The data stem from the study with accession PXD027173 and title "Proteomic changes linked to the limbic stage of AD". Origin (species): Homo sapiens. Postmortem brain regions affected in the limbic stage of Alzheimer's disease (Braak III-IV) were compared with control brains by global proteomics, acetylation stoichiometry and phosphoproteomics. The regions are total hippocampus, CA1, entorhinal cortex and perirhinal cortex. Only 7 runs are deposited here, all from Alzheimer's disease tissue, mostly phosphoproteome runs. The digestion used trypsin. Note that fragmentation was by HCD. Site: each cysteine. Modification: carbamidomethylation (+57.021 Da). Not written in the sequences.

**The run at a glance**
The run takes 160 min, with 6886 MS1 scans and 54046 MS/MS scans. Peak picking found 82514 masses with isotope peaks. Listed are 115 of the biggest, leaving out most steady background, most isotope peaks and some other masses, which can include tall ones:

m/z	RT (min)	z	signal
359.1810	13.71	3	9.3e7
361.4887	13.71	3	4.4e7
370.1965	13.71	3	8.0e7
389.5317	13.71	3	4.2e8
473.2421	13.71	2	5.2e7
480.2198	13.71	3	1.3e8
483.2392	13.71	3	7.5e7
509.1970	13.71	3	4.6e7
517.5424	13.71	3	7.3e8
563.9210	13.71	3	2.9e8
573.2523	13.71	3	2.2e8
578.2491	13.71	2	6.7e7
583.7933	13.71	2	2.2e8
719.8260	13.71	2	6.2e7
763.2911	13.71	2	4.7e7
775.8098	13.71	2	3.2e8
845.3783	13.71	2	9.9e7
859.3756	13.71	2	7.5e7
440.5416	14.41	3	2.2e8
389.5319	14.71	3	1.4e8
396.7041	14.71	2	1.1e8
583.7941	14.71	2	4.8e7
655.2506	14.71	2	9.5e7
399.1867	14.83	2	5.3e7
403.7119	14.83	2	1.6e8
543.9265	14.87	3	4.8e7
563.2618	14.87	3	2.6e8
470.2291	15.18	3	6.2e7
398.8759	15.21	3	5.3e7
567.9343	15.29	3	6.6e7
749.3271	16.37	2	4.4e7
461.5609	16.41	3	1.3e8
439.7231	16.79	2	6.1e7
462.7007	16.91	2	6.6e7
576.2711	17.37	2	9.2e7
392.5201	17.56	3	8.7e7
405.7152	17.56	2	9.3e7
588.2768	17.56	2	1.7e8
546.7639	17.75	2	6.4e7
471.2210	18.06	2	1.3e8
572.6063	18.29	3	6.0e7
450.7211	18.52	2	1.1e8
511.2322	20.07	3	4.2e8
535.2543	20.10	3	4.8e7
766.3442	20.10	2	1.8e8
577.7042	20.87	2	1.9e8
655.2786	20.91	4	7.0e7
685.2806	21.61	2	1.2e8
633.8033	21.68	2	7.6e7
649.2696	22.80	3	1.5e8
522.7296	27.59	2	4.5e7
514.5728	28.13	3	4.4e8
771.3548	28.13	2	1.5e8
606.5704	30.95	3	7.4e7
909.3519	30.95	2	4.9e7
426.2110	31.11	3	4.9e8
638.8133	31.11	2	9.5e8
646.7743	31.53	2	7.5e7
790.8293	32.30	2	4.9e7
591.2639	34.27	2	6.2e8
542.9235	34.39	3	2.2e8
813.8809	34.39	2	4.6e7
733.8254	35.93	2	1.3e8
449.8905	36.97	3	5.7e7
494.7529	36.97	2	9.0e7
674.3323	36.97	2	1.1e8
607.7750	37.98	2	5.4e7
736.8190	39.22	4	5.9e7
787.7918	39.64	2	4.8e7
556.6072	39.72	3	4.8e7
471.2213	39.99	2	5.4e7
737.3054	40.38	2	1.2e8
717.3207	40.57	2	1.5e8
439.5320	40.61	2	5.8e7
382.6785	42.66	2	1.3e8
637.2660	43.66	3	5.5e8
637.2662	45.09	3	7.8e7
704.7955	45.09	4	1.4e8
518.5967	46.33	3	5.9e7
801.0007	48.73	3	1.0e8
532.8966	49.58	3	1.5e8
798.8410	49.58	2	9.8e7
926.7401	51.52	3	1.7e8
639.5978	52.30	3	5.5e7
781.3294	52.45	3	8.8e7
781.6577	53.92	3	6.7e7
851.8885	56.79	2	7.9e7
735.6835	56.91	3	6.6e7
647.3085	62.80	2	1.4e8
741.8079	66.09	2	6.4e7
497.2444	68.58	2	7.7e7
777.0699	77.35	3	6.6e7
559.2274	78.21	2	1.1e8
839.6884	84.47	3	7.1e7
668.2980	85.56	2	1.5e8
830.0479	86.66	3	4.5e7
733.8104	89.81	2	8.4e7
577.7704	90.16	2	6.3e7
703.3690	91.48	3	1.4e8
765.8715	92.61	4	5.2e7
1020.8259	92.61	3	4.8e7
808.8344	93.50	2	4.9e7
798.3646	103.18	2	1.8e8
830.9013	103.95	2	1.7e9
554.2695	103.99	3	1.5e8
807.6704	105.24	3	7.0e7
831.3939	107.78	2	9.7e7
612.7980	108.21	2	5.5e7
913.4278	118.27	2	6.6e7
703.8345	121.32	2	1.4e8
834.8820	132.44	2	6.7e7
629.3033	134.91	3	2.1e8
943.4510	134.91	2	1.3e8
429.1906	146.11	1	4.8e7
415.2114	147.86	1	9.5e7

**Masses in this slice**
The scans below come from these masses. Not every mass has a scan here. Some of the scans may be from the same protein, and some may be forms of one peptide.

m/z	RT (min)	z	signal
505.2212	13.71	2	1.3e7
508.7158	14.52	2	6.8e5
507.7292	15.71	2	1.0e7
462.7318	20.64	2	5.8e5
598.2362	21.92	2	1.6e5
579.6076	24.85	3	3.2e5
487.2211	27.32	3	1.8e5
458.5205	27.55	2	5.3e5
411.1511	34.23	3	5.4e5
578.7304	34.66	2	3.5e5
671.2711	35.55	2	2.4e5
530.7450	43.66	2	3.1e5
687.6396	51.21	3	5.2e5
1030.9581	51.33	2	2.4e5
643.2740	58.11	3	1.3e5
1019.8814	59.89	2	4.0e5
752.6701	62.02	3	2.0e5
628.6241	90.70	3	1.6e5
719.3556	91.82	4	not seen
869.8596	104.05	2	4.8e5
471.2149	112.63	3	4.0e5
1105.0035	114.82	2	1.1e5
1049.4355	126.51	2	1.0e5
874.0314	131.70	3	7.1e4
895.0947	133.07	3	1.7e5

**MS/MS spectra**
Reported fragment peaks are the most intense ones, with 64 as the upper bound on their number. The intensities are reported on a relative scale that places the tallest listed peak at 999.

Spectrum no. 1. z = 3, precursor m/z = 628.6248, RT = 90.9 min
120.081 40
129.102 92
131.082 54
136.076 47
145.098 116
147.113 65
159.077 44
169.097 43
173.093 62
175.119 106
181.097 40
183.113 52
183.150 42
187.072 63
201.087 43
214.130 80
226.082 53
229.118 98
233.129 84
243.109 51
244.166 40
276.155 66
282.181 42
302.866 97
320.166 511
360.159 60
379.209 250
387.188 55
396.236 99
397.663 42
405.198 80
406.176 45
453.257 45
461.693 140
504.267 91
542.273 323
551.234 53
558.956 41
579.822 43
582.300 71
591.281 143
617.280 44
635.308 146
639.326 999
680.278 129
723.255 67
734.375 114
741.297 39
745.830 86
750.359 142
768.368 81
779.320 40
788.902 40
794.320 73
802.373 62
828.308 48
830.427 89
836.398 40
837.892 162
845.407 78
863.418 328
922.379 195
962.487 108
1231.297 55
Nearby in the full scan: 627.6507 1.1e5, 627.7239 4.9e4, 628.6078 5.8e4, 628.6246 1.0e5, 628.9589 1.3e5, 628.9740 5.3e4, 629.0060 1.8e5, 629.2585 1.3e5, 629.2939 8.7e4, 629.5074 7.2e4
Ions assigned:
129.10  y1-H2O
147.11  y1
214.13  b2
276.16  y2
360.16  internal-EVM
387.19  y3-H2O
396.24  b4-H3PO4
397.66  b7^2
405.20  y3
453.26  b5-H3PO4
461.69  b8^2
504.27  y4
551.23  b5
582.30  b6-H3PO4
635.31  y5
680.28  b6
734.38  y6
794.32  b7
845.41  y7-H2O
863.42  y7
922.38  b8
962.49  y8
Shortlist: {"RGS(ph)IGENQVEVMVEEK": 0.99}
Protein: Caldesmon (CALD1, Q05682)

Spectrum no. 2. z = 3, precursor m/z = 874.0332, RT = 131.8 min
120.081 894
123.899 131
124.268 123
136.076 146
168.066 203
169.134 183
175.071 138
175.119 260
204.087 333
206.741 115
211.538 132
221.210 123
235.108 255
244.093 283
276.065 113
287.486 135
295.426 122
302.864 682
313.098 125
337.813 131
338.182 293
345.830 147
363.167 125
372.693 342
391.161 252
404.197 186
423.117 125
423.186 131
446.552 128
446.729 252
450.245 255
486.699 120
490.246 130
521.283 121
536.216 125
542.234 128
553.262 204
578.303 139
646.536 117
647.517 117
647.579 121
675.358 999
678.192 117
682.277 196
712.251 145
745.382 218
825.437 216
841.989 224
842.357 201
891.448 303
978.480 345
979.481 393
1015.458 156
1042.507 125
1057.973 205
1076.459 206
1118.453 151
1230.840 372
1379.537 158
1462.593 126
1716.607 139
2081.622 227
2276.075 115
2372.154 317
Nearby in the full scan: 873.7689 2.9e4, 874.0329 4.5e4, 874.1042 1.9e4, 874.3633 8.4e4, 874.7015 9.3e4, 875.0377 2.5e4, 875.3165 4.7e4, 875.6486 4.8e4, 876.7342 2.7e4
Ions assigned:
120.08  F immonium
175.07  b2
175.12  y1
244.09  b3-H2O
338.18  y7^2
372.69  y8-H3PO4^2
391.16  b4-H2O
450.25  y4
486.70  y9-NH3^2
521.28  y5
578.30  y6
675.36  y7
842.36  y8
891.45  y9-H3PO4
978.48  y10-H3PO4
979.48  y10-H3PO4 13C
1076.46  y10
1118.45  b11-H2O
Shortlist: {"SSSFPGHSDFSSSSFSFS(ph)PGAGAFR": 0.90}
Protein: DnaJ homolog subfamily B member 2 (DNAJB2, P25686)

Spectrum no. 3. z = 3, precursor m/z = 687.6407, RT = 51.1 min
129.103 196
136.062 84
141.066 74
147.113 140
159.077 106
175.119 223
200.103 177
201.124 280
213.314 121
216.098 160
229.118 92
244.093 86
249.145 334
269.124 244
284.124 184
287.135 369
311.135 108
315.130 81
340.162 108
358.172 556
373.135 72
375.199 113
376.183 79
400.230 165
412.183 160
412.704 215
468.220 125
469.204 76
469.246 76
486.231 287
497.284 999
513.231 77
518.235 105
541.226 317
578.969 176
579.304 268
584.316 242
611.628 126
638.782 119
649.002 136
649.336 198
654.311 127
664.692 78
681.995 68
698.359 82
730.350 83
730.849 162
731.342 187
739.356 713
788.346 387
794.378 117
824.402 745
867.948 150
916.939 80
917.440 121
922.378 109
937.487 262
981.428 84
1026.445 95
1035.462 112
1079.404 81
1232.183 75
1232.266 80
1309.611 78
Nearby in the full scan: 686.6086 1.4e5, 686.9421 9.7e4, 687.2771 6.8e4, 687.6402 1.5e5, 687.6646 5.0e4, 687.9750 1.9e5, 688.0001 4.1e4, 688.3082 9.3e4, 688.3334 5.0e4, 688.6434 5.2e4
Ions assigned:
141.07  b2-H2O
159.08  b2
175.12  y1
200.10  internal-QA
216.10  internal-SQ
244.09  internal-DQ
249.15  y4^2
269.12  b3-H2O
284.12  internal-PAD
287.14  b3
315.13  internal-ADQ
340.16  b4-H2O
358.17  b4
373.14  internal-DQE
400.23  y3
412.18  internal-QPAD
412.70  y8-H3PO4^2
468.22  b5-H2O
469.20  b5-NH3
469.25  y9-H3PO4^2
486.23  b5
497.28  y4
518.24  y9^2
541.23  internal-PADQE
584.32  y5
654.31  internal-PADQEL
698.36  y6
739.36  y14-H3PO4^2
788.35  y14^2
824.40  y8-H3PO4
922.38  y8
937.49  y9-H3PO4
1026.45  b10
1035.46  y9
1309.61  y12-H3PO4
Shortlist: {"ASQAQPADQELGS(ph)NSPPQR": 0.99}
Protein: Isoform 3 of Inactive dipeptidyl peptidase 10 (DPP10, Q8N608-3)

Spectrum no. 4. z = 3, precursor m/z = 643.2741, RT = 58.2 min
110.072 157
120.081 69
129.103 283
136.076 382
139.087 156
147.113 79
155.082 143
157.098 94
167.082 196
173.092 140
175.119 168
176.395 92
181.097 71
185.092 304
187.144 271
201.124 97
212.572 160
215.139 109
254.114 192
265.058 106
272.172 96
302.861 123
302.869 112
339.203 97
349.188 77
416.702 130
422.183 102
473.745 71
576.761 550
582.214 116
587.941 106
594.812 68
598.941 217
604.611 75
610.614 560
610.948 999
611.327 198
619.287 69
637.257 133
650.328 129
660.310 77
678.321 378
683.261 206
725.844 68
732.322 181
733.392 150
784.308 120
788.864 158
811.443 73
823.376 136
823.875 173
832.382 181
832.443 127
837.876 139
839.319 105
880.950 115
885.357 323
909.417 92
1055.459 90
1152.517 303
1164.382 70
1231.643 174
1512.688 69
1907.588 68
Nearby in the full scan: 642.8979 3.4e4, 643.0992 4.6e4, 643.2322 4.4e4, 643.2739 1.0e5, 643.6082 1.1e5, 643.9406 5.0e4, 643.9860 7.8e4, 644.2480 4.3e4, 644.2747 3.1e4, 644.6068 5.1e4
Ions assigned:
110.07  H immonium
155.08  internal-PG
157.10  internal-PS-CO
167.08  b2-H3PO4
175.12  y1
185.09  internal-PS
187.14  internal-LT-CO
201.12  internal-SL
215.14  internal-LT
254.11  b3-H3PO4
265.06  b2
416.70  b9-H3PO4^2
422.18  y3
576.76  y10^2
582.21  y4
610.61  prec-H3PO4^3
610.95  prec-H3PO4^3 13C
678.32  b7-H3PO4
683.26  y5
732.32  y13^2
784.31  y6
788.86  y14^2
823.38  y15-H2O^2
823.88  y15-NH3^2
832.38  y15^2
885.36  y7
1055.46  y9
1152.52  y10
Shortlist: {"S(ph)PSLSSHPGLTTTCCSR": 0.70, "SPS(ph)LSSHPGLTTTCCSR": 0.30}
The peaks do not settle the modification site.
Protein: A-type voltage-gated potassium channel KCND3 (KCND3, Q9UK17)

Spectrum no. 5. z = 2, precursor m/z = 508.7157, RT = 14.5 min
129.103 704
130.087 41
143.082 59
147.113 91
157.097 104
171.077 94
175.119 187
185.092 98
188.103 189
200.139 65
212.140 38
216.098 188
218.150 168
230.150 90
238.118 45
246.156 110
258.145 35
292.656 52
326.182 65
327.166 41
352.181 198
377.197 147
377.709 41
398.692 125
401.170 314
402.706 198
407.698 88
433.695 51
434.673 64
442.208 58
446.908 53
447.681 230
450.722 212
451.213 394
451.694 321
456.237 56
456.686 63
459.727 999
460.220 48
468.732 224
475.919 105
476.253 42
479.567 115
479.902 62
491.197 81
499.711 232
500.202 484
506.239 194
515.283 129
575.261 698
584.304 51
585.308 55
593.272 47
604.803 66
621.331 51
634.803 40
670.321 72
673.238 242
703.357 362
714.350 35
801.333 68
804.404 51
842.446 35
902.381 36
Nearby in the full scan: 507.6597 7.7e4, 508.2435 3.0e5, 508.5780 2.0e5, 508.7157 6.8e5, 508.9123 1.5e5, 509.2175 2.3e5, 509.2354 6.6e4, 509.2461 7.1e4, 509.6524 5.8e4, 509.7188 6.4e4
Ions assigned:
175.12  y1
188.10  a2
212.14  internal-TK-H2O
216.10  b2
230.15  internal-TK
246.16  y2
326.18  b3-H2O
327.17  b3-NH3
352.18  y6-H3PO4^2
377.20  y3
401.17  y6^2
402.71  y7-H3PO4^2
451.69  y7^2
459.73  prec-H3PO4^2
499.71  prec-H2O^2
500.20  prec-NH3^2
506.24  y4
575.26  y5-H3PO4
673.24  y5
703.36  y6-H3PO4
801.33  y6
804.40  y7-H3PO4
902.38  y7
Shortlist: {"NTKS(ph)EMAR": 0.99}
Protein: Alpha-internexin (INA, Q16352)

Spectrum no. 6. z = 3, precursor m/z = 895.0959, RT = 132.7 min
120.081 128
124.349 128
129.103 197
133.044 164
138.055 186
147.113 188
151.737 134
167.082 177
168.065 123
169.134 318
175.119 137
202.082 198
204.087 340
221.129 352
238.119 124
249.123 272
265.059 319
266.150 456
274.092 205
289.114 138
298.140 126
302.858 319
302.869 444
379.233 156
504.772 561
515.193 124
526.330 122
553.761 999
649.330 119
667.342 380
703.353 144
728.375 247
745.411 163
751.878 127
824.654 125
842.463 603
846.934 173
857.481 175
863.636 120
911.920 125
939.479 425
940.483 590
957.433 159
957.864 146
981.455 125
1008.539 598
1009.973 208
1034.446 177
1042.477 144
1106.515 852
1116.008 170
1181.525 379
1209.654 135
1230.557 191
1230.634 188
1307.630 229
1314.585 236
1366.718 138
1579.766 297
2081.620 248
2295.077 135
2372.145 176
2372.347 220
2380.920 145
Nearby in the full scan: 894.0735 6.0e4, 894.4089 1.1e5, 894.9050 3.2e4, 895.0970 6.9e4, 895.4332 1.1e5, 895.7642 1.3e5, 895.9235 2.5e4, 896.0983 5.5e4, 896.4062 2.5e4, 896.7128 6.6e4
Ions assigned:
129.10  y1-H2O
133.04  C(cam) immonium
147.11  y1
202.08  b2
266.15  internal-PPA
289.11  b3
298.14  internal-PEA
379.23  internal-PPAL
504.77  y10-H3PO4^2
553.76  y10^2
649.33  b7-H2O
667.34  b7
703.35  y13^2
745.41  y7
751.88  y14^2
842.46  y8
1008.54  y10-H3PO4
1106.52  y10
1181.53  b12
Shortlist: {"SNSPPALGPEACPVSLPS(ph)PPEASTLK": 0.90}
Protein: Sharpin (SHARPIN, Q9H0F6)

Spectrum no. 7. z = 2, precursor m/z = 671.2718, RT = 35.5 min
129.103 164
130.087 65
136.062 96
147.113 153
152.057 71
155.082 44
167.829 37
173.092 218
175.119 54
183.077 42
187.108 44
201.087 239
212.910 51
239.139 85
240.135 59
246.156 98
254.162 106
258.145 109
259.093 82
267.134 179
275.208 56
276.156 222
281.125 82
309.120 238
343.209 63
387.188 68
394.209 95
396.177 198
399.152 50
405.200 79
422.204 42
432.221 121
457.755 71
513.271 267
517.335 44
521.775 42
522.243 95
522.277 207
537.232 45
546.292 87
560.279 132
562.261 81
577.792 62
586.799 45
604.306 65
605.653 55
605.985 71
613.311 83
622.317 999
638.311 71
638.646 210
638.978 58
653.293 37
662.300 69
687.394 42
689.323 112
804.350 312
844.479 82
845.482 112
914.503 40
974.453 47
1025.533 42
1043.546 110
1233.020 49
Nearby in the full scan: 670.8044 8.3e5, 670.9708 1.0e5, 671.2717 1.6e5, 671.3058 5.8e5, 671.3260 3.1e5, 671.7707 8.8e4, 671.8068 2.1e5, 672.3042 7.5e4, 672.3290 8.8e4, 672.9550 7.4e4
Ions assigned:
173.09  a2
175.12  y1
183.08  b2-H2O
201.09  b2
246.16  y2
432.22  y4
522.24  y10-H3PO4^2
560.28  y5
689.32  y6
804.35  y7
974.45  y9
Shortlist: {"EAS(ph)GLDEQGEAR": 0.99}
Protein: Cell adhesion molecule 4 (CADM4, Q8NFZ8)

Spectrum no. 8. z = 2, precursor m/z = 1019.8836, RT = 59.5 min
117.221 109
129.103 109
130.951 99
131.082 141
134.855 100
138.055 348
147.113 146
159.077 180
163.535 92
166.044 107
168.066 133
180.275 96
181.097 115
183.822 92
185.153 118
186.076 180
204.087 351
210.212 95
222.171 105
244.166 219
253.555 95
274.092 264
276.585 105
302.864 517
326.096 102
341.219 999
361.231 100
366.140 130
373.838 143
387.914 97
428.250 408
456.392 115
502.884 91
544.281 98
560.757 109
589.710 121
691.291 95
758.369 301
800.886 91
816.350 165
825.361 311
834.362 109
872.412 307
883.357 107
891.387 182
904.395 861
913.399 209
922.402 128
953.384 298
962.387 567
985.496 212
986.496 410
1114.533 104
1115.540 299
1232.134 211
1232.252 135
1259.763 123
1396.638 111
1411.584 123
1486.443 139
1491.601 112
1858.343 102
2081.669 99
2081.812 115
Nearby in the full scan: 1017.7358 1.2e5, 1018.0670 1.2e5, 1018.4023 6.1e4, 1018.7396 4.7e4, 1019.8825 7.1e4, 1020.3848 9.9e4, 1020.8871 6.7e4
Ions assigned:
129.10  y1-H2O
131.08  a2
147.11  y1
159.08  b2
244.17  y2
341.22  y3
428.25  y4
758.37  y7
872.41  y8
985.50  y9
1114.53  y10
Shortlist: {"SASS(ph)DTS(ph)EELNSQDSPPK": 0.25, "SASS(ph)DT(ph)SEELNSQDSPPK": 0.15, "SAS(ph)SDTS(ph)EELNSQDSPPK": 0.15, "SASSDT(ph)S(ph)EELNSQDSPPK": 0.15}
The peaks do not settle the modification site.
Protein: Na(+)/H(+) exchange regulatory cofactor NHE-RF1 (NHERF1, O14745), if the peptide is right

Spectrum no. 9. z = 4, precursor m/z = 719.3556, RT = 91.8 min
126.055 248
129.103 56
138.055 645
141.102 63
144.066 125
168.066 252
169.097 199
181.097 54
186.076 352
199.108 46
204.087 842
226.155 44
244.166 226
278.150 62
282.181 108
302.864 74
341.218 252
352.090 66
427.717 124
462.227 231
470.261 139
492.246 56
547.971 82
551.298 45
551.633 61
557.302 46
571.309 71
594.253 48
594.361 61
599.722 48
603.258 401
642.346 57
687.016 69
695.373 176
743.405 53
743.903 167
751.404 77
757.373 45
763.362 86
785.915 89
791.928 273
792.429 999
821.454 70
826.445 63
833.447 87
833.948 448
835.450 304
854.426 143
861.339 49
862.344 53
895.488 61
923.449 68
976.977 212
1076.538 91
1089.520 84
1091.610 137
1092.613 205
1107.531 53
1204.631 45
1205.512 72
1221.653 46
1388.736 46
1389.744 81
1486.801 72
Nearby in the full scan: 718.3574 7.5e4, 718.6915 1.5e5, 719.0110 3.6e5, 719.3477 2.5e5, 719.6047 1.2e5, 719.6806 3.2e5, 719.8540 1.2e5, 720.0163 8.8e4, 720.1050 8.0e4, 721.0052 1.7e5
Ions assigned: nothing assigned
Shortlist: unidentified

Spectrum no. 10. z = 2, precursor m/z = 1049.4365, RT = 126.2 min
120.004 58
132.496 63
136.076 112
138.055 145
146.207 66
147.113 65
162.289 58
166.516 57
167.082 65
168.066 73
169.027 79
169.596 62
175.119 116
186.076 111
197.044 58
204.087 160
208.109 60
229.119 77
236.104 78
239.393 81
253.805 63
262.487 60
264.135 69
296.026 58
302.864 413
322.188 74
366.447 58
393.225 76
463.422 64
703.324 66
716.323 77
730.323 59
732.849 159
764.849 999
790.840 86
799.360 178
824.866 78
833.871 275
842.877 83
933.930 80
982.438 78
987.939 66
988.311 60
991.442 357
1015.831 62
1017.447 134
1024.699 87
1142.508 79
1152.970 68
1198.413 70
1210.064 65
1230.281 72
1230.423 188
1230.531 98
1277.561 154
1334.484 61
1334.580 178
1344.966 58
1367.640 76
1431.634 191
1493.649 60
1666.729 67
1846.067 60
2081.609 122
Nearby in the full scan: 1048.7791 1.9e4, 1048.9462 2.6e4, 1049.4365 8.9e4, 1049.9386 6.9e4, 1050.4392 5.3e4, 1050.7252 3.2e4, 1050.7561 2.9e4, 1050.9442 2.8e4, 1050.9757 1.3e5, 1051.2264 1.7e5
Ions assigned:
136.08  Y immonium
175.12  y1
229.12  b2
322.19  y2
393.23  y3
703.32  y5
716.32  y12^2
732.85  y13-CH4SO^2
764.85  y13^2
799.36  y14-H3PO4^2
842.88  y15-H3PO4^2
1017.45  y8
1277.56  y10
1334.58  y11
1367.64  y12-CH4SO
1431.63  y12
Shortlist: {"DLSSS(ph)PPGPYGQEM(ox)YAFR": 0.95}
Protein: 5'-AMP-activated protein kinase subunit beta-2 (PRKAB2, O43741)

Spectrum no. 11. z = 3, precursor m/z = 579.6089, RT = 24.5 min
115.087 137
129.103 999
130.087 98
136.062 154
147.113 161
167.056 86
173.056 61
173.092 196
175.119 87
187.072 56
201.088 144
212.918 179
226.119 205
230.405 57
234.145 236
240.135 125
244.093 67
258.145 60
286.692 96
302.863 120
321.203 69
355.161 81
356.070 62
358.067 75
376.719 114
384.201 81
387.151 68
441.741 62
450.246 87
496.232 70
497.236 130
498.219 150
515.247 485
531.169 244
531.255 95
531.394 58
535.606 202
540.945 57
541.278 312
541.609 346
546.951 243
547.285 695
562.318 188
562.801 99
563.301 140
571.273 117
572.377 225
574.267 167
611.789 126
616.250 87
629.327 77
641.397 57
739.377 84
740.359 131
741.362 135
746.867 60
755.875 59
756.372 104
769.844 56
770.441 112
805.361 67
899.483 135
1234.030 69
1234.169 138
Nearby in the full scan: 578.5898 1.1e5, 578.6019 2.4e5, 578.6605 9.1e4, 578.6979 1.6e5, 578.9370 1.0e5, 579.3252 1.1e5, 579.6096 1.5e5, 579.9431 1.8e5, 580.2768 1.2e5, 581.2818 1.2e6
Ions assigned:
129.10  y1-H2O
130.09  y1-NH3
147.11  y1
234.15  y2
286.69  y5^2
321.20  y6-H3PO4^2
355.16  internal-EPQ
387.15  internal-QEE
450.25  y8-H3PO4^2
497.24  b5-H2O
498.22  b5-NH3
515.25  b5
546.95  prec-H3PO4^3
562.80  y10-H3PO4^2
572.38  y5
611.79  y10^2
641.40  y6-H3PO4
739.38  y6
740.36  b7
746.87  b14-H3PO4^2
755.88  y14-H3PO4^2
756.37  y14-H3PO4^2 13C
770.44  y7-H3PO4
899.48  y8-H3PO4
Shortlist: {"KAEGEPQEES(ph)PLKSK": 0.95}
Protein: Bcl-2-associated transcription factor 1 (BCLAF1, Q9NYF8)

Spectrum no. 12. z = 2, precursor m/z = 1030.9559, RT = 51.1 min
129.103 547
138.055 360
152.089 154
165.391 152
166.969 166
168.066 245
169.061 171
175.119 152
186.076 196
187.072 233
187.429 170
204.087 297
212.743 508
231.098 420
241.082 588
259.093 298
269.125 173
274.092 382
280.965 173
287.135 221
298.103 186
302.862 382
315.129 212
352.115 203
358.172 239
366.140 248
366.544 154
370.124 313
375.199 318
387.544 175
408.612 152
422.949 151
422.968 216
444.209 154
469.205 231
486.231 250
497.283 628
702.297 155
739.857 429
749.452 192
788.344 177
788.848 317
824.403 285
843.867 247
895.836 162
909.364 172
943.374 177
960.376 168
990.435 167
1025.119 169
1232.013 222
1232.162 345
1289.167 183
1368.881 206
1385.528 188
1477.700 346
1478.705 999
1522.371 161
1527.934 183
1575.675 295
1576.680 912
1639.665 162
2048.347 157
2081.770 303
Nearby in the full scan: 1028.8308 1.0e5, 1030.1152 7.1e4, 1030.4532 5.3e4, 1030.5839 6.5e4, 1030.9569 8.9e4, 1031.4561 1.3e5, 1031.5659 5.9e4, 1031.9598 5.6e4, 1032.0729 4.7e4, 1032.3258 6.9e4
The same neutral mass as scan 3, at another charge and at about the same time. A modification may sit on another residue here, which would move the fragments between the two sites. Shared peaks include that scan's b3, b4, b5, y1, y4 and y14^2.
Ions assigned:
175.12  y1
269.13  b3-H2O
287.14  b3
358.17  b4
469.21  b5-NH3
486.23  b5
497.28  y4
788.34  y14^2
788.85  y14^2 13C
824.40  y8-H3PO4
843.87  y15-NH3^2
1477.70  y14-H3PO4
1575.68  y14
Shortlist: {"ASQAQPADQELGSNS(ph)PPQR": 0.70, "ASQAQPADQELGS(ph)NSPPQR": 0.20}
The peaks do not settle the modification site.
Protein: Isoform 3 of Inactive dipeptidyl peptidase 10 (DPP10, Q8N608-3)

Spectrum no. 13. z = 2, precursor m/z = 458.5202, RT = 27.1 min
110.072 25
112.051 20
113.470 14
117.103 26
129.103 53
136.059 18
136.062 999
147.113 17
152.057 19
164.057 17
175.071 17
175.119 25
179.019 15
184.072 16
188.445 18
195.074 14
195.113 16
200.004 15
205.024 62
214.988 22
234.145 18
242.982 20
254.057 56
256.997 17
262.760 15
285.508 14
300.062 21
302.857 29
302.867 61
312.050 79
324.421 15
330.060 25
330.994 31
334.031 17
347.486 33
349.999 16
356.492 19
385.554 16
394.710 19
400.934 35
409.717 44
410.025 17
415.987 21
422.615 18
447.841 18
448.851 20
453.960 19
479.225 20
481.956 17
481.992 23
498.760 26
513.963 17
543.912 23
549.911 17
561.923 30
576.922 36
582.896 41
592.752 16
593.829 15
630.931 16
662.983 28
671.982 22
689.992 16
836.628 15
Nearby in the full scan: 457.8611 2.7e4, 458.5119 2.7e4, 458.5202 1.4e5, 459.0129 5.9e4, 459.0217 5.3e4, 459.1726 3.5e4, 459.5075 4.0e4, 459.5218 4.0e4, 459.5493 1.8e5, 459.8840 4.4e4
Ions assigned: nothing assigned
Shortlist: unknown

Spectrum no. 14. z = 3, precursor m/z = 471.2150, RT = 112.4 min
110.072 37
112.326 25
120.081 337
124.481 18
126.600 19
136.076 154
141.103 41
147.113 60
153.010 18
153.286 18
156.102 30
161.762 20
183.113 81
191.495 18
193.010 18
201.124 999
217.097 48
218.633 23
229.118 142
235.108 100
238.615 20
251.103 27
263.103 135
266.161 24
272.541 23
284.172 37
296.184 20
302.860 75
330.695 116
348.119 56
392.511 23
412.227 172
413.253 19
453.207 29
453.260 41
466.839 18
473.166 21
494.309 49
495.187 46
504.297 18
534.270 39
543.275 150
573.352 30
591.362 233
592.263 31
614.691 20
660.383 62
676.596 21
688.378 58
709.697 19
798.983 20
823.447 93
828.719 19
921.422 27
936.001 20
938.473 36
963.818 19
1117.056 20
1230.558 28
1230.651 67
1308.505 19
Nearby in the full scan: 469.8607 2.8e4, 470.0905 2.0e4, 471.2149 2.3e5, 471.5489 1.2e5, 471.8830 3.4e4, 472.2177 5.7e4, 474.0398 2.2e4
Ions assigned:
110.07  H immonium
120.08  F immonium
136.08  Y immonium
147.11  y1
201.12  a2
229.12  b2
235.11  internal-FD-CO
263.10  internal-FD
266.16  y2-H2O
284.17  y2
296.18  y5^2
330.70  y6-H3PO4^2
412.23  y7-H3PO4^2
494.31  y4
543.28  y9-H3PO4^2
591.36  y5
592.26  y9^2
660.38  y6-H3PO4
823.45  y7-H3PO4
921.42  y7
938.47  y8-H3PO4
Shortlist: {"DLFDYS(ph)PPLHK": 0.99}
Protein: Bcl-2-associated transcription factor 1 (BCLAF1, Q9NYF8)

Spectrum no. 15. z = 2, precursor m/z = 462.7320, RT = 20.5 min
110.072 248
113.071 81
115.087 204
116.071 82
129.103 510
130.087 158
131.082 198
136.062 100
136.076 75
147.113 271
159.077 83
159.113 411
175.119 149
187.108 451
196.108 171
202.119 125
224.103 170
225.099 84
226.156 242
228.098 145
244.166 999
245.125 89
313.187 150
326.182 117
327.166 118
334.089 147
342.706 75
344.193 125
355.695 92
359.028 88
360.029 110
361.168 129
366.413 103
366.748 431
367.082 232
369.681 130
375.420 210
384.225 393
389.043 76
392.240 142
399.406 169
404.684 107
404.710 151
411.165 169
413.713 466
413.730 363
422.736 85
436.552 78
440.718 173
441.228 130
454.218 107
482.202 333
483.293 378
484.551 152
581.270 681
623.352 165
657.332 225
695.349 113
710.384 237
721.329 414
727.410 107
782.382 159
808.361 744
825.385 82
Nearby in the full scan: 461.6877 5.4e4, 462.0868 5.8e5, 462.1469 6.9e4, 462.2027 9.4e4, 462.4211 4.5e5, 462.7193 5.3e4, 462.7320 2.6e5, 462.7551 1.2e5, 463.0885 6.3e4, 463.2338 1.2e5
Ions assigned:
129.10  y1-H2O
130.09  y1-NH3
147.11  y1
187.11  y2-NH3
326.18  b3-H2O
327.17  b3-NH3
344.19  b3
361.17  b6^2
454.22  prec-NH3^2
483.29  y5-H3PO4
581.27  y5
623.35  b6-H3PO4
721.33  b6
Shortlist: {"KNTT(ph)VPGK": 0.70}
Protein: Putative uncharacterized protein encoded by LINC00471 (LINC00471, Q8N535), if the peptide is right

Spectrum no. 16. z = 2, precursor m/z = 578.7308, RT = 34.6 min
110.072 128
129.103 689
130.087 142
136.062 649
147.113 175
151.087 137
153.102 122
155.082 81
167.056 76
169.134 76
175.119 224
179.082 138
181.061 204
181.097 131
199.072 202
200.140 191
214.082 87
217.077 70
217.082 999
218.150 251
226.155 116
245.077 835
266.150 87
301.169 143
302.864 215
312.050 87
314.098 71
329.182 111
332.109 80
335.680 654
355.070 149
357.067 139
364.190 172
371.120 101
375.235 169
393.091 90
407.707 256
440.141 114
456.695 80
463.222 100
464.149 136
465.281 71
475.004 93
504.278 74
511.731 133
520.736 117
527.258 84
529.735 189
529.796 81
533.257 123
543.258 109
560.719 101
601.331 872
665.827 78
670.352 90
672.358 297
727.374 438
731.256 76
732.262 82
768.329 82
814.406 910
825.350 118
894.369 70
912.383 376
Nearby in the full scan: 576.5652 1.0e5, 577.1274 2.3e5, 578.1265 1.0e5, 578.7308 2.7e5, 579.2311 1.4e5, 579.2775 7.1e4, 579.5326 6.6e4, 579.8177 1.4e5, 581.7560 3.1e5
Ions assigned:
175.12  y1
217.08  a2
245.08  b2
301.17  y5^2
314.10  b3-H2O
332.11  b3
335.68  y6-H3PO4^2
364.19  y7-H3PO4^2
371.12  b4-H2O
375.24  y3
407.71  y8-H3PO4^2
456.70  y8^2
504.28  y4
601.33  y5
670.35  y6-H3PO4
727.37  y7-H3PO4
768.33  y6
814.41  y8-H3PO4
825.35  y7
894.37  y8-H2O
912.38  y8
Shortlist: {"DESGS(ph)PESIR": 0.99}
Protein: Ribosomal protein S6 kinase alpha-2 (RPS6KA2, Q15349)

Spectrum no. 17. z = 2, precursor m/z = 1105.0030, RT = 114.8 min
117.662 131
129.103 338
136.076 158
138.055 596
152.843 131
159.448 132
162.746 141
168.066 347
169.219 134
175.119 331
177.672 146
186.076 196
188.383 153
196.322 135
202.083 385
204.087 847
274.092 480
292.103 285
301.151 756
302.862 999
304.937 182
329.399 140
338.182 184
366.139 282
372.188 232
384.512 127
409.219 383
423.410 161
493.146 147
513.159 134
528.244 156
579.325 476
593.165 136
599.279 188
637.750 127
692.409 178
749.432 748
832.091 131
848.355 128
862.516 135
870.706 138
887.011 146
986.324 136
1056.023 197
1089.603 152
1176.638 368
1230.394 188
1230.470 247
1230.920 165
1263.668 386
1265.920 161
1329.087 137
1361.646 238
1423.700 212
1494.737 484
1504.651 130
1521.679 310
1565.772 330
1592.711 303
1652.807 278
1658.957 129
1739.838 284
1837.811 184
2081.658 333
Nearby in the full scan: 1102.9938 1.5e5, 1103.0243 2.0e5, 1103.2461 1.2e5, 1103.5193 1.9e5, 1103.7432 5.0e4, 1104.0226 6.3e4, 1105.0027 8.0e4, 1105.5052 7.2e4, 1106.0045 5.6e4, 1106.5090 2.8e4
Ions assigned:
136.08  Y immonium
175.12  y1
202.08  b2
301.15  b3
338.18  y2
372.19  b4
409.22  y3
528.24  b6-H2O
579.33  y5
599.28  b7-H2O
692.41  y6
749.43  y7
848.36  b9
862.52  y8
1056.02  prec-H3PO4^2
1089.60  y11-H3PO4
1176.64  y12-H3PO4
1263.67  y13-H3PO4
1361.65  y13
1423.70  y14-H3PO4
1494.74  y15-H3PO4
1504.65  y14-NH3
1521.68  y14
1565.77  y16-H3PO4
1592.71  y15
1652.81  y17-H3PO4
1739.84  y18-H3PO4
1837.81  y18
Shortlist: {"SNVASSAACSSAS(ph)SLGLGLAYR": 0.50, "SNVASSAACSSASS(ph)LGLGLAYR": 0.45}
The peaks do not settle the modification site.
Protein: Alpha-internexin (INA, Q16352)

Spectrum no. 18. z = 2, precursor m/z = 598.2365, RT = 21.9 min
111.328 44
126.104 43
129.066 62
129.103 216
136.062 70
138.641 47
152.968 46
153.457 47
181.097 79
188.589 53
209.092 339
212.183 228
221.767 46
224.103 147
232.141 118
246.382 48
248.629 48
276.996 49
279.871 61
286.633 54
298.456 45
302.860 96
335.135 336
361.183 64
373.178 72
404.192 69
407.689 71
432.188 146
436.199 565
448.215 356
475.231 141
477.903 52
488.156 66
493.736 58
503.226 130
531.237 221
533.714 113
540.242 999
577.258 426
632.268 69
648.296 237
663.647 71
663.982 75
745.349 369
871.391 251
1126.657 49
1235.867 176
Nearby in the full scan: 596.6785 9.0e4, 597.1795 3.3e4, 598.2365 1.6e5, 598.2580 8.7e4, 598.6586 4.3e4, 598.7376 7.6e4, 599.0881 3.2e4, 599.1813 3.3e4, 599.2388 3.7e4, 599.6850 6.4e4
Ions assigned:
209.09  b2-H2O
232.14  y2
361.18  y3
373.18  y7^2
407.69  y8-H3PO4^2
436.20  y9-H3PO4^2
448.22  y4
533.71  y10^2
577.26  y5
648.30  y6
745.35  y7
871.39  y9-H3PO4
Shortlist: {"EPGS(ph)PAESEGR": 0.99}
Protein: Signal peptide peptidase-like 2B (SPPL2B, Q8TCT7)

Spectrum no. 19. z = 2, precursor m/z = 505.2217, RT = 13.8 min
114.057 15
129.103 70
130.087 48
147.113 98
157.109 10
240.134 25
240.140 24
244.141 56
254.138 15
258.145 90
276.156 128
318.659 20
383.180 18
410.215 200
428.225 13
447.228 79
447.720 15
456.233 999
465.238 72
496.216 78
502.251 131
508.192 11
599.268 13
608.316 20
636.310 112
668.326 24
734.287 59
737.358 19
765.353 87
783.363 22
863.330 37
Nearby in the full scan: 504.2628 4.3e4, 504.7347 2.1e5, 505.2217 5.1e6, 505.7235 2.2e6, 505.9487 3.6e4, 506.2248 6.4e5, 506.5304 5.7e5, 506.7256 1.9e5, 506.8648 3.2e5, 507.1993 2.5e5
Ions assigned:
129.10  y1-H2O
130.09  y1-NH3
147.11  y1
244.14  b2
254.14  b5-H3PO4^2
258.15  y2-H2O
276.16  y2
318.66  b6-H3PO4^2
383.18  b7-H3PO4^2
410.22  b4-H3PO4
456.23  prec-H3PO4^2
496.22  prec-H2O^2
502.25  y4
508.19  b4
636.31  b6-H3PO4
668.33  y6-H3PO4
734.29  b6
765.35  b7-H3PO4
863.33  b7
Shortlist: {"RSPS(ph)PEEK": 0.95}
Protein: DnaJ homolog subfamily B member 2 (DNAJB2, P25686)

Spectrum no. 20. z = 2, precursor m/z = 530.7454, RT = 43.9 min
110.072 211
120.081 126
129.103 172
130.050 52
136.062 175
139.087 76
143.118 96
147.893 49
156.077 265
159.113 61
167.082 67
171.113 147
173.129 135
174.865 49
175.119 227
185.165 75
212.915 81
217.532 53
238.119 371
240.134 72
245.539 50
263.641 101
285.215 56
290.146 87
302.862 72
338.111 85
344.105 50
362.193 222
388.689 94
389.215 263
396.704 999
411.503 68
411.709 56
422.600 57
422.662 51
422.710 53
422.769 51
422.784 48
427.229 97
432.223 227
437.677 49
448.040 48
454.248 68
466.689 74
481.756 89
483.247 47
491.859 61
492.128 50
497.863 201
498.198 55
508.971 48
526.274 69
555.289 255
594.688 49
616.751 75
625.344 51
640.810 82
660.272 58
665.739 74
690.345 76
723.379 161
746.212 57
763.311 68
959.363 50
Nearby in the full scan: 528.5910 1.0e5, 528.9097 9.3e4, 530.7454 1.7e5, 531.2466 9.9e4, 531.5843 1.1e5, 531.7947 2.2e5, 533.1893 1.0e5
Ions assigned:
110.07  H immonium
143.12  a2
156.08  y1
171.11  b2
240.13  b3-H3PO4
338.11  b3
362.19  y8^2
396.70  y9-H3PO4^2
427.23  y4
432.22  y10-H3PO4^2
481.76  prec-H3PO4^2
555.29  y6
723.38  y8
Shortlist: {"VAS(ph)PAGAGTLH": 0.99}
Protein: Guanine nucleotide exchange protein SMCR8 (SMCR8, Q8TEV9)

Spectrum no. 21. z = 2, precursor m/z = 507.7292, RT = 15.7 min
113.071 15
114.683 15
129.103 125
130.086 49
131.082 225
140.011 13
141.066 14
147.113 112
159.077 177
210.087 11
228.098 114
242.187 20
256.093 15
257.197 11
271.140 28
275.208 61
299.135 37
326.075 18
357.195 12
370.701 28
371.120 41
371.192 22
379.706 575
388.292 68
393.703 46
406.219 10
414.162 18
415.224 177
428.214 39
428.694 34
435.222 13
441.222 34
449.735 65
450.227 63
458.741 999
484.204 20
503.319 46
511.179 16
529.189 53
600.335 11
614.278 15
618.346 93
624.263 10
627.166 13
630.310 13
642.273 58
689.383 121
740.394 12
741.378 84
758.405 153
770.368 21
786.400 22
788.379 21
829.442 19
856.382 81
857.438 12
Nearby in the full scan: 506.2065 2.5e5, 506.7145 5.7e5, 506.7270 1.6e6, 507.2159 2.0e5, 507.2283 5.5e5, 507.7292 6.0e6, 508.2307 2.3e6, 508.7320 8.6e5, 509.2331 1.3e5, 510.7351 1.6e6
Ions assigned:
129.10  y1-H2O
130.09  y1-NH3
131.08  a2
141.07  b2-H2O
147.11  y1
159.08  b2
228.10  b3-H3PO4
242.19  internal-IK
257.20  y2-H2O
275.21  y2
299.14  b4-H3PO4
326.08  b3
379.71  y7-H3PO4^2
388.29  y3
414.16  b5-H3PO4
415.22  y8-H3PO4^2
428.69  y7^2
458.74  prec-H3PO4^2
503.32  y4
529.19  b6-H3PO4
600.34  y5-H2O
618.35  y5
627.17  b6
642.27  b7-H3PO4
689.38  y6
758.41  y7-H3PO4
770.37  b8-H3PO4
829.44  y8-H3PO4
856.38  y7
Shortlist: {"SAS(ph)ADDIKK": 0.99}
Protein: DnaJ homolog subfamily B member 2 (DNAJB2, P25686)

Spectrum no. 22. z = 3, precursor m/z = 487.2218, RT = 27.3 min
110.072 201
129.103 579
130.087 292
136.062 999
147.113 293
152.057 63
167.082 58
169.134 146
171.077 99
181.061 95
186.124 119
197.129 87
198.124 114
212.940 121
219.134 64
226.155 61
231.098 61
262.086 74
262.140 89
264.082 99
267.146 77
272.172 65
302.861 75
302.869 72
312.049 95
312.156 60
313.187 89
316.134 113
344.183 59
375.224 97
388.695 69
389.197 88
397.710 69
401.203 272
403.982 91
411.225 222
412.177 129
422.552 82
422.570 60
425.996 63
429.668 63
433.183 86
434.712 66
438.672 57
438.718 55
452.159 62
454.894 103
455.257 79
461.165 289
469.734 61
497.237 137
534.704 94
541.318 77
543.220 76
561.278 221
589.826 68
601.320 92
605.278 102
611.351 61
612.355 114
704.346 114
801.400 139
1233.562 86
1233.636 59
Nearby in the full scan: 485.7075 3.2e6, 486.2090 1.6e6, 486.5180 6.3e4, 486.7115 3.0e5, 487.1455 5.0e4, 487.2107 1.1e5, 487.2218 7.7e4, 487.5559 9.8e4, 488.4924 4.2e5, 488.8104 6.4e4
Ions assigned:
110.07  H immonium
129.10  y1-H2O
130.09  y1-NH3
147.11  y1
198.12  b2-H3PO4
262.14  y2
312.16  internal-PVD
375.22  y3
401.20  y7^2
469.73  y8^2
534.70  b9-NH3^2
543.22  b9^2
561.28  b5-H3PO4
605.28  y5
704.35  y6
801.40  y7
Shortlist: {"KS(ph)PEHPVDDIDK": 0.99}
Protein: Bridge-like lipid transfer protein family member 2 (BLTP2, Q14667)

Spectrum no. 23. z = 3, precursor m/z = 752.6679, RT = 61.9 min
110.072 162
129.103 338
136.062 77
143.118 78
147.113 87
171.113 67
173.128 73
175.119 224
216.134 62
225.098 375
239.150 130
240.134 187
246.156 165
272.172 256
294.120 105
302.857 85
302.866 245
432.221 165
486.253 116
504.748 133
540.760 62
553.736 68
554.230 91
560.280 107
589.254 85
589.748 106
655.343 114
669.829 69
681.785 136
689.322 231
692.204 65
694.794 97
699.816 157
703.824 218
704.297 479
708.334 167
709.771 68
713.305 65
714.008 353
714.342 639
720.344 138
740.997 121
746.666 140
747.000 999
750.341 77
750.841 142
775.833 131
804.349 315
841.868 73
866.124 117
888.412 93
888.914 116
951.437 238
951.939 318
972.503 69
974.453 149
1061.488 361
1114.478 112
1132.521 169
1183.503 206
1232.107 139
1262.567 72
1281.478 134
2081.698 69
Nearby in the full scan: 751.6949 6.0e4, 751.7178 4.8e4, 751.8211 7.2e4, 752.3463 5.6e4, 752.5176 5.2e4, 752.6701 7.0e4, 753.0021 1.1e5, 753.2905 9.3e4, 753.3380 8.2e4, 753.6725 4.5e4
Relative to scan 7, the neutral mass is about 914.45 Da heavier. The peaks in common include scan 7's y1, y2, y4, y5, y6, y7 and y9.
Ions assigned:
110.07  H immonium
143.12  internal-GL-CO
171.11  internal-GL
175.12  y1
239.15  b2-H2O
240.13  b2-NH3
246.16  y2
432.22  y4
553.74  b9-H2O^2
554.23  b9-NH3^2
560.28  y5
589.25  b10-H2O^2
589.75  b10-NH3^2
689.32  y6
699.82  y13^2
746.67  prec-H2O^3
747.00  prec-NH3^3
750.34  y14^2
775.83  b14-NH3^2
804.35  y7
888.41  y16^2
888.91  y16^2 13C
951.44  y18-H3PO4^2
951.94  y18-H3PO4^2 13C
974.45  y9
1061.49  y10
1132.52  y11
Shortlist: {"QKGS(ph)YLTHEASGLDEQGEAR": 0.98}
Protein: Cell adhesion molecule 4 (CADM4, Q8NFZ8)

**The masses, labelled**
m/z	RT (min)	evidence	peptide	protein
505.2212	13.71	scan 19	RSPS(ph)PEEK	DNAJB2
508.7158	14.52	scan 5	NTKS(ph)EMAR	INA
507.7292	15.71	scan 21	SAS(ph)ADDIKK	DNAJB2
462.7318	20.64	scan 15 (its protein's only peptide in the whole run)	KNTT(ph)VPGK (uncertain)	LINC00471, if the peptide is right (rests on one peptide)
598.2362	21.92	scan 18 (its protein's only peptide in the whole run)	EPGS(ph)PAESEGR	SPPL2B (rests on one peptide)
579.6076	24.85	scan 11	KAEGEPQEES(ph)PLKSK	BCLAF1
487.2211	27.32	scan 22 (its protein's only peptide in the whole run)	KS(ph)PEHPVDDIDK	BLTP2 (rests on one peptide)
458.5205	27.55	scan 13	unknown	-
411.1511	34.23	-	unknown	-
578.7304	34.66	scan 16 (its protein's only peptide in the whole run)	DESGS(ph)PESIR	RPS6KA2 (rests on one peptide)
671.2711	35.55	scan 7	EAS(ph)GLDEQGEAR	CADM4
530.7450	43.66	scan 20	VAS(ph)PAGAGTLH	SMCR8
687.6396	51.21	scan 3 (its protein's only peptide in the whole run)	ASQAQPADQELGS(ph)NSPPQR	DPP10 (rests on one peptide)
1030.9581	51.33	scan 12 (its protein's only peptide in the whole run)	ASQAQPADQELGSNS(ph)PPQR (site uncertain)	DPP10 (rests on one peptide)
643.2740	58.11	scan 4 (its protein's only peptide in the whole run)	S(ph)PSLSSHPGLTTTCCSR (site uncertain)	KCND3 (rests on one peptide)
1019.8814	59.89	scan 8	SASS(ph)DTS(ph)EELNSQDSPPK (only a guess)	NHERF1, if the peptide is right
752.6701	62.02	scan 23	QKGS(ph)YLTHEASGLDEQGEAR	CADM4
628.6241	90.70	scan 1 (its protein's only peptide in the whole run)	RGS(ph)IGENQVEVMVEEK	CALD1 (rests on one peptide)
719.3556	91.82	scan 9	unknown	-
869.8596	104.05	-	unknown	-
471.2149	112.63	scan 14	DLFDYS(ph)PPLHK	BCLAF1
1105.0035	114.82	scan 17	SNVASSAACSSAS(ph)SLGLGLAYR (site uncertain)	INA
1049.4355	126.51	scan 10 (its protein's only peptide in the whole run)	DLSSS(ph)PPGPYGQEM(ox)YAFR	PRKAB2 (rests on one peptide)
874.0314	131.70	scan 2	SSSFPGHSDFSSSSFSFS(ph)PGAGAFR	DNAJB2
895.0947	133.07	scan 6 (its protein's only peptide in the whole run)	SNSPPALGPEACPVSLPS(ph)PPEASTLK	SHARPIN (rests on one peptide)

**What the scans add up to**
- Scans 2, 19 and 21: 3 peptides of DnaJ homolog subfamily B member 2 (DNAJB2, P25686). These scans cover residues 13-21, 141-165 and 310-317 of its 324 residues.
- Scans 5 and 17: 2 peptides of Alpha-internexin (INA, Q16352). These scans cover residues 46-67 and 367-374 of its 499 residues.
- Scans 7 and 23: 2 peptides of Cell adhesion molecule 4 (CADM4, Q8NFZ8). These scans cover residues 351-370 of its 388 residues.
- Scans 11 and 14: 2 peptides of Bcl-2-associated transcription factor 1 (BCLAF1, Q9NYF8). These scans cover residues 168-182 and 507-517 of its 920 residues.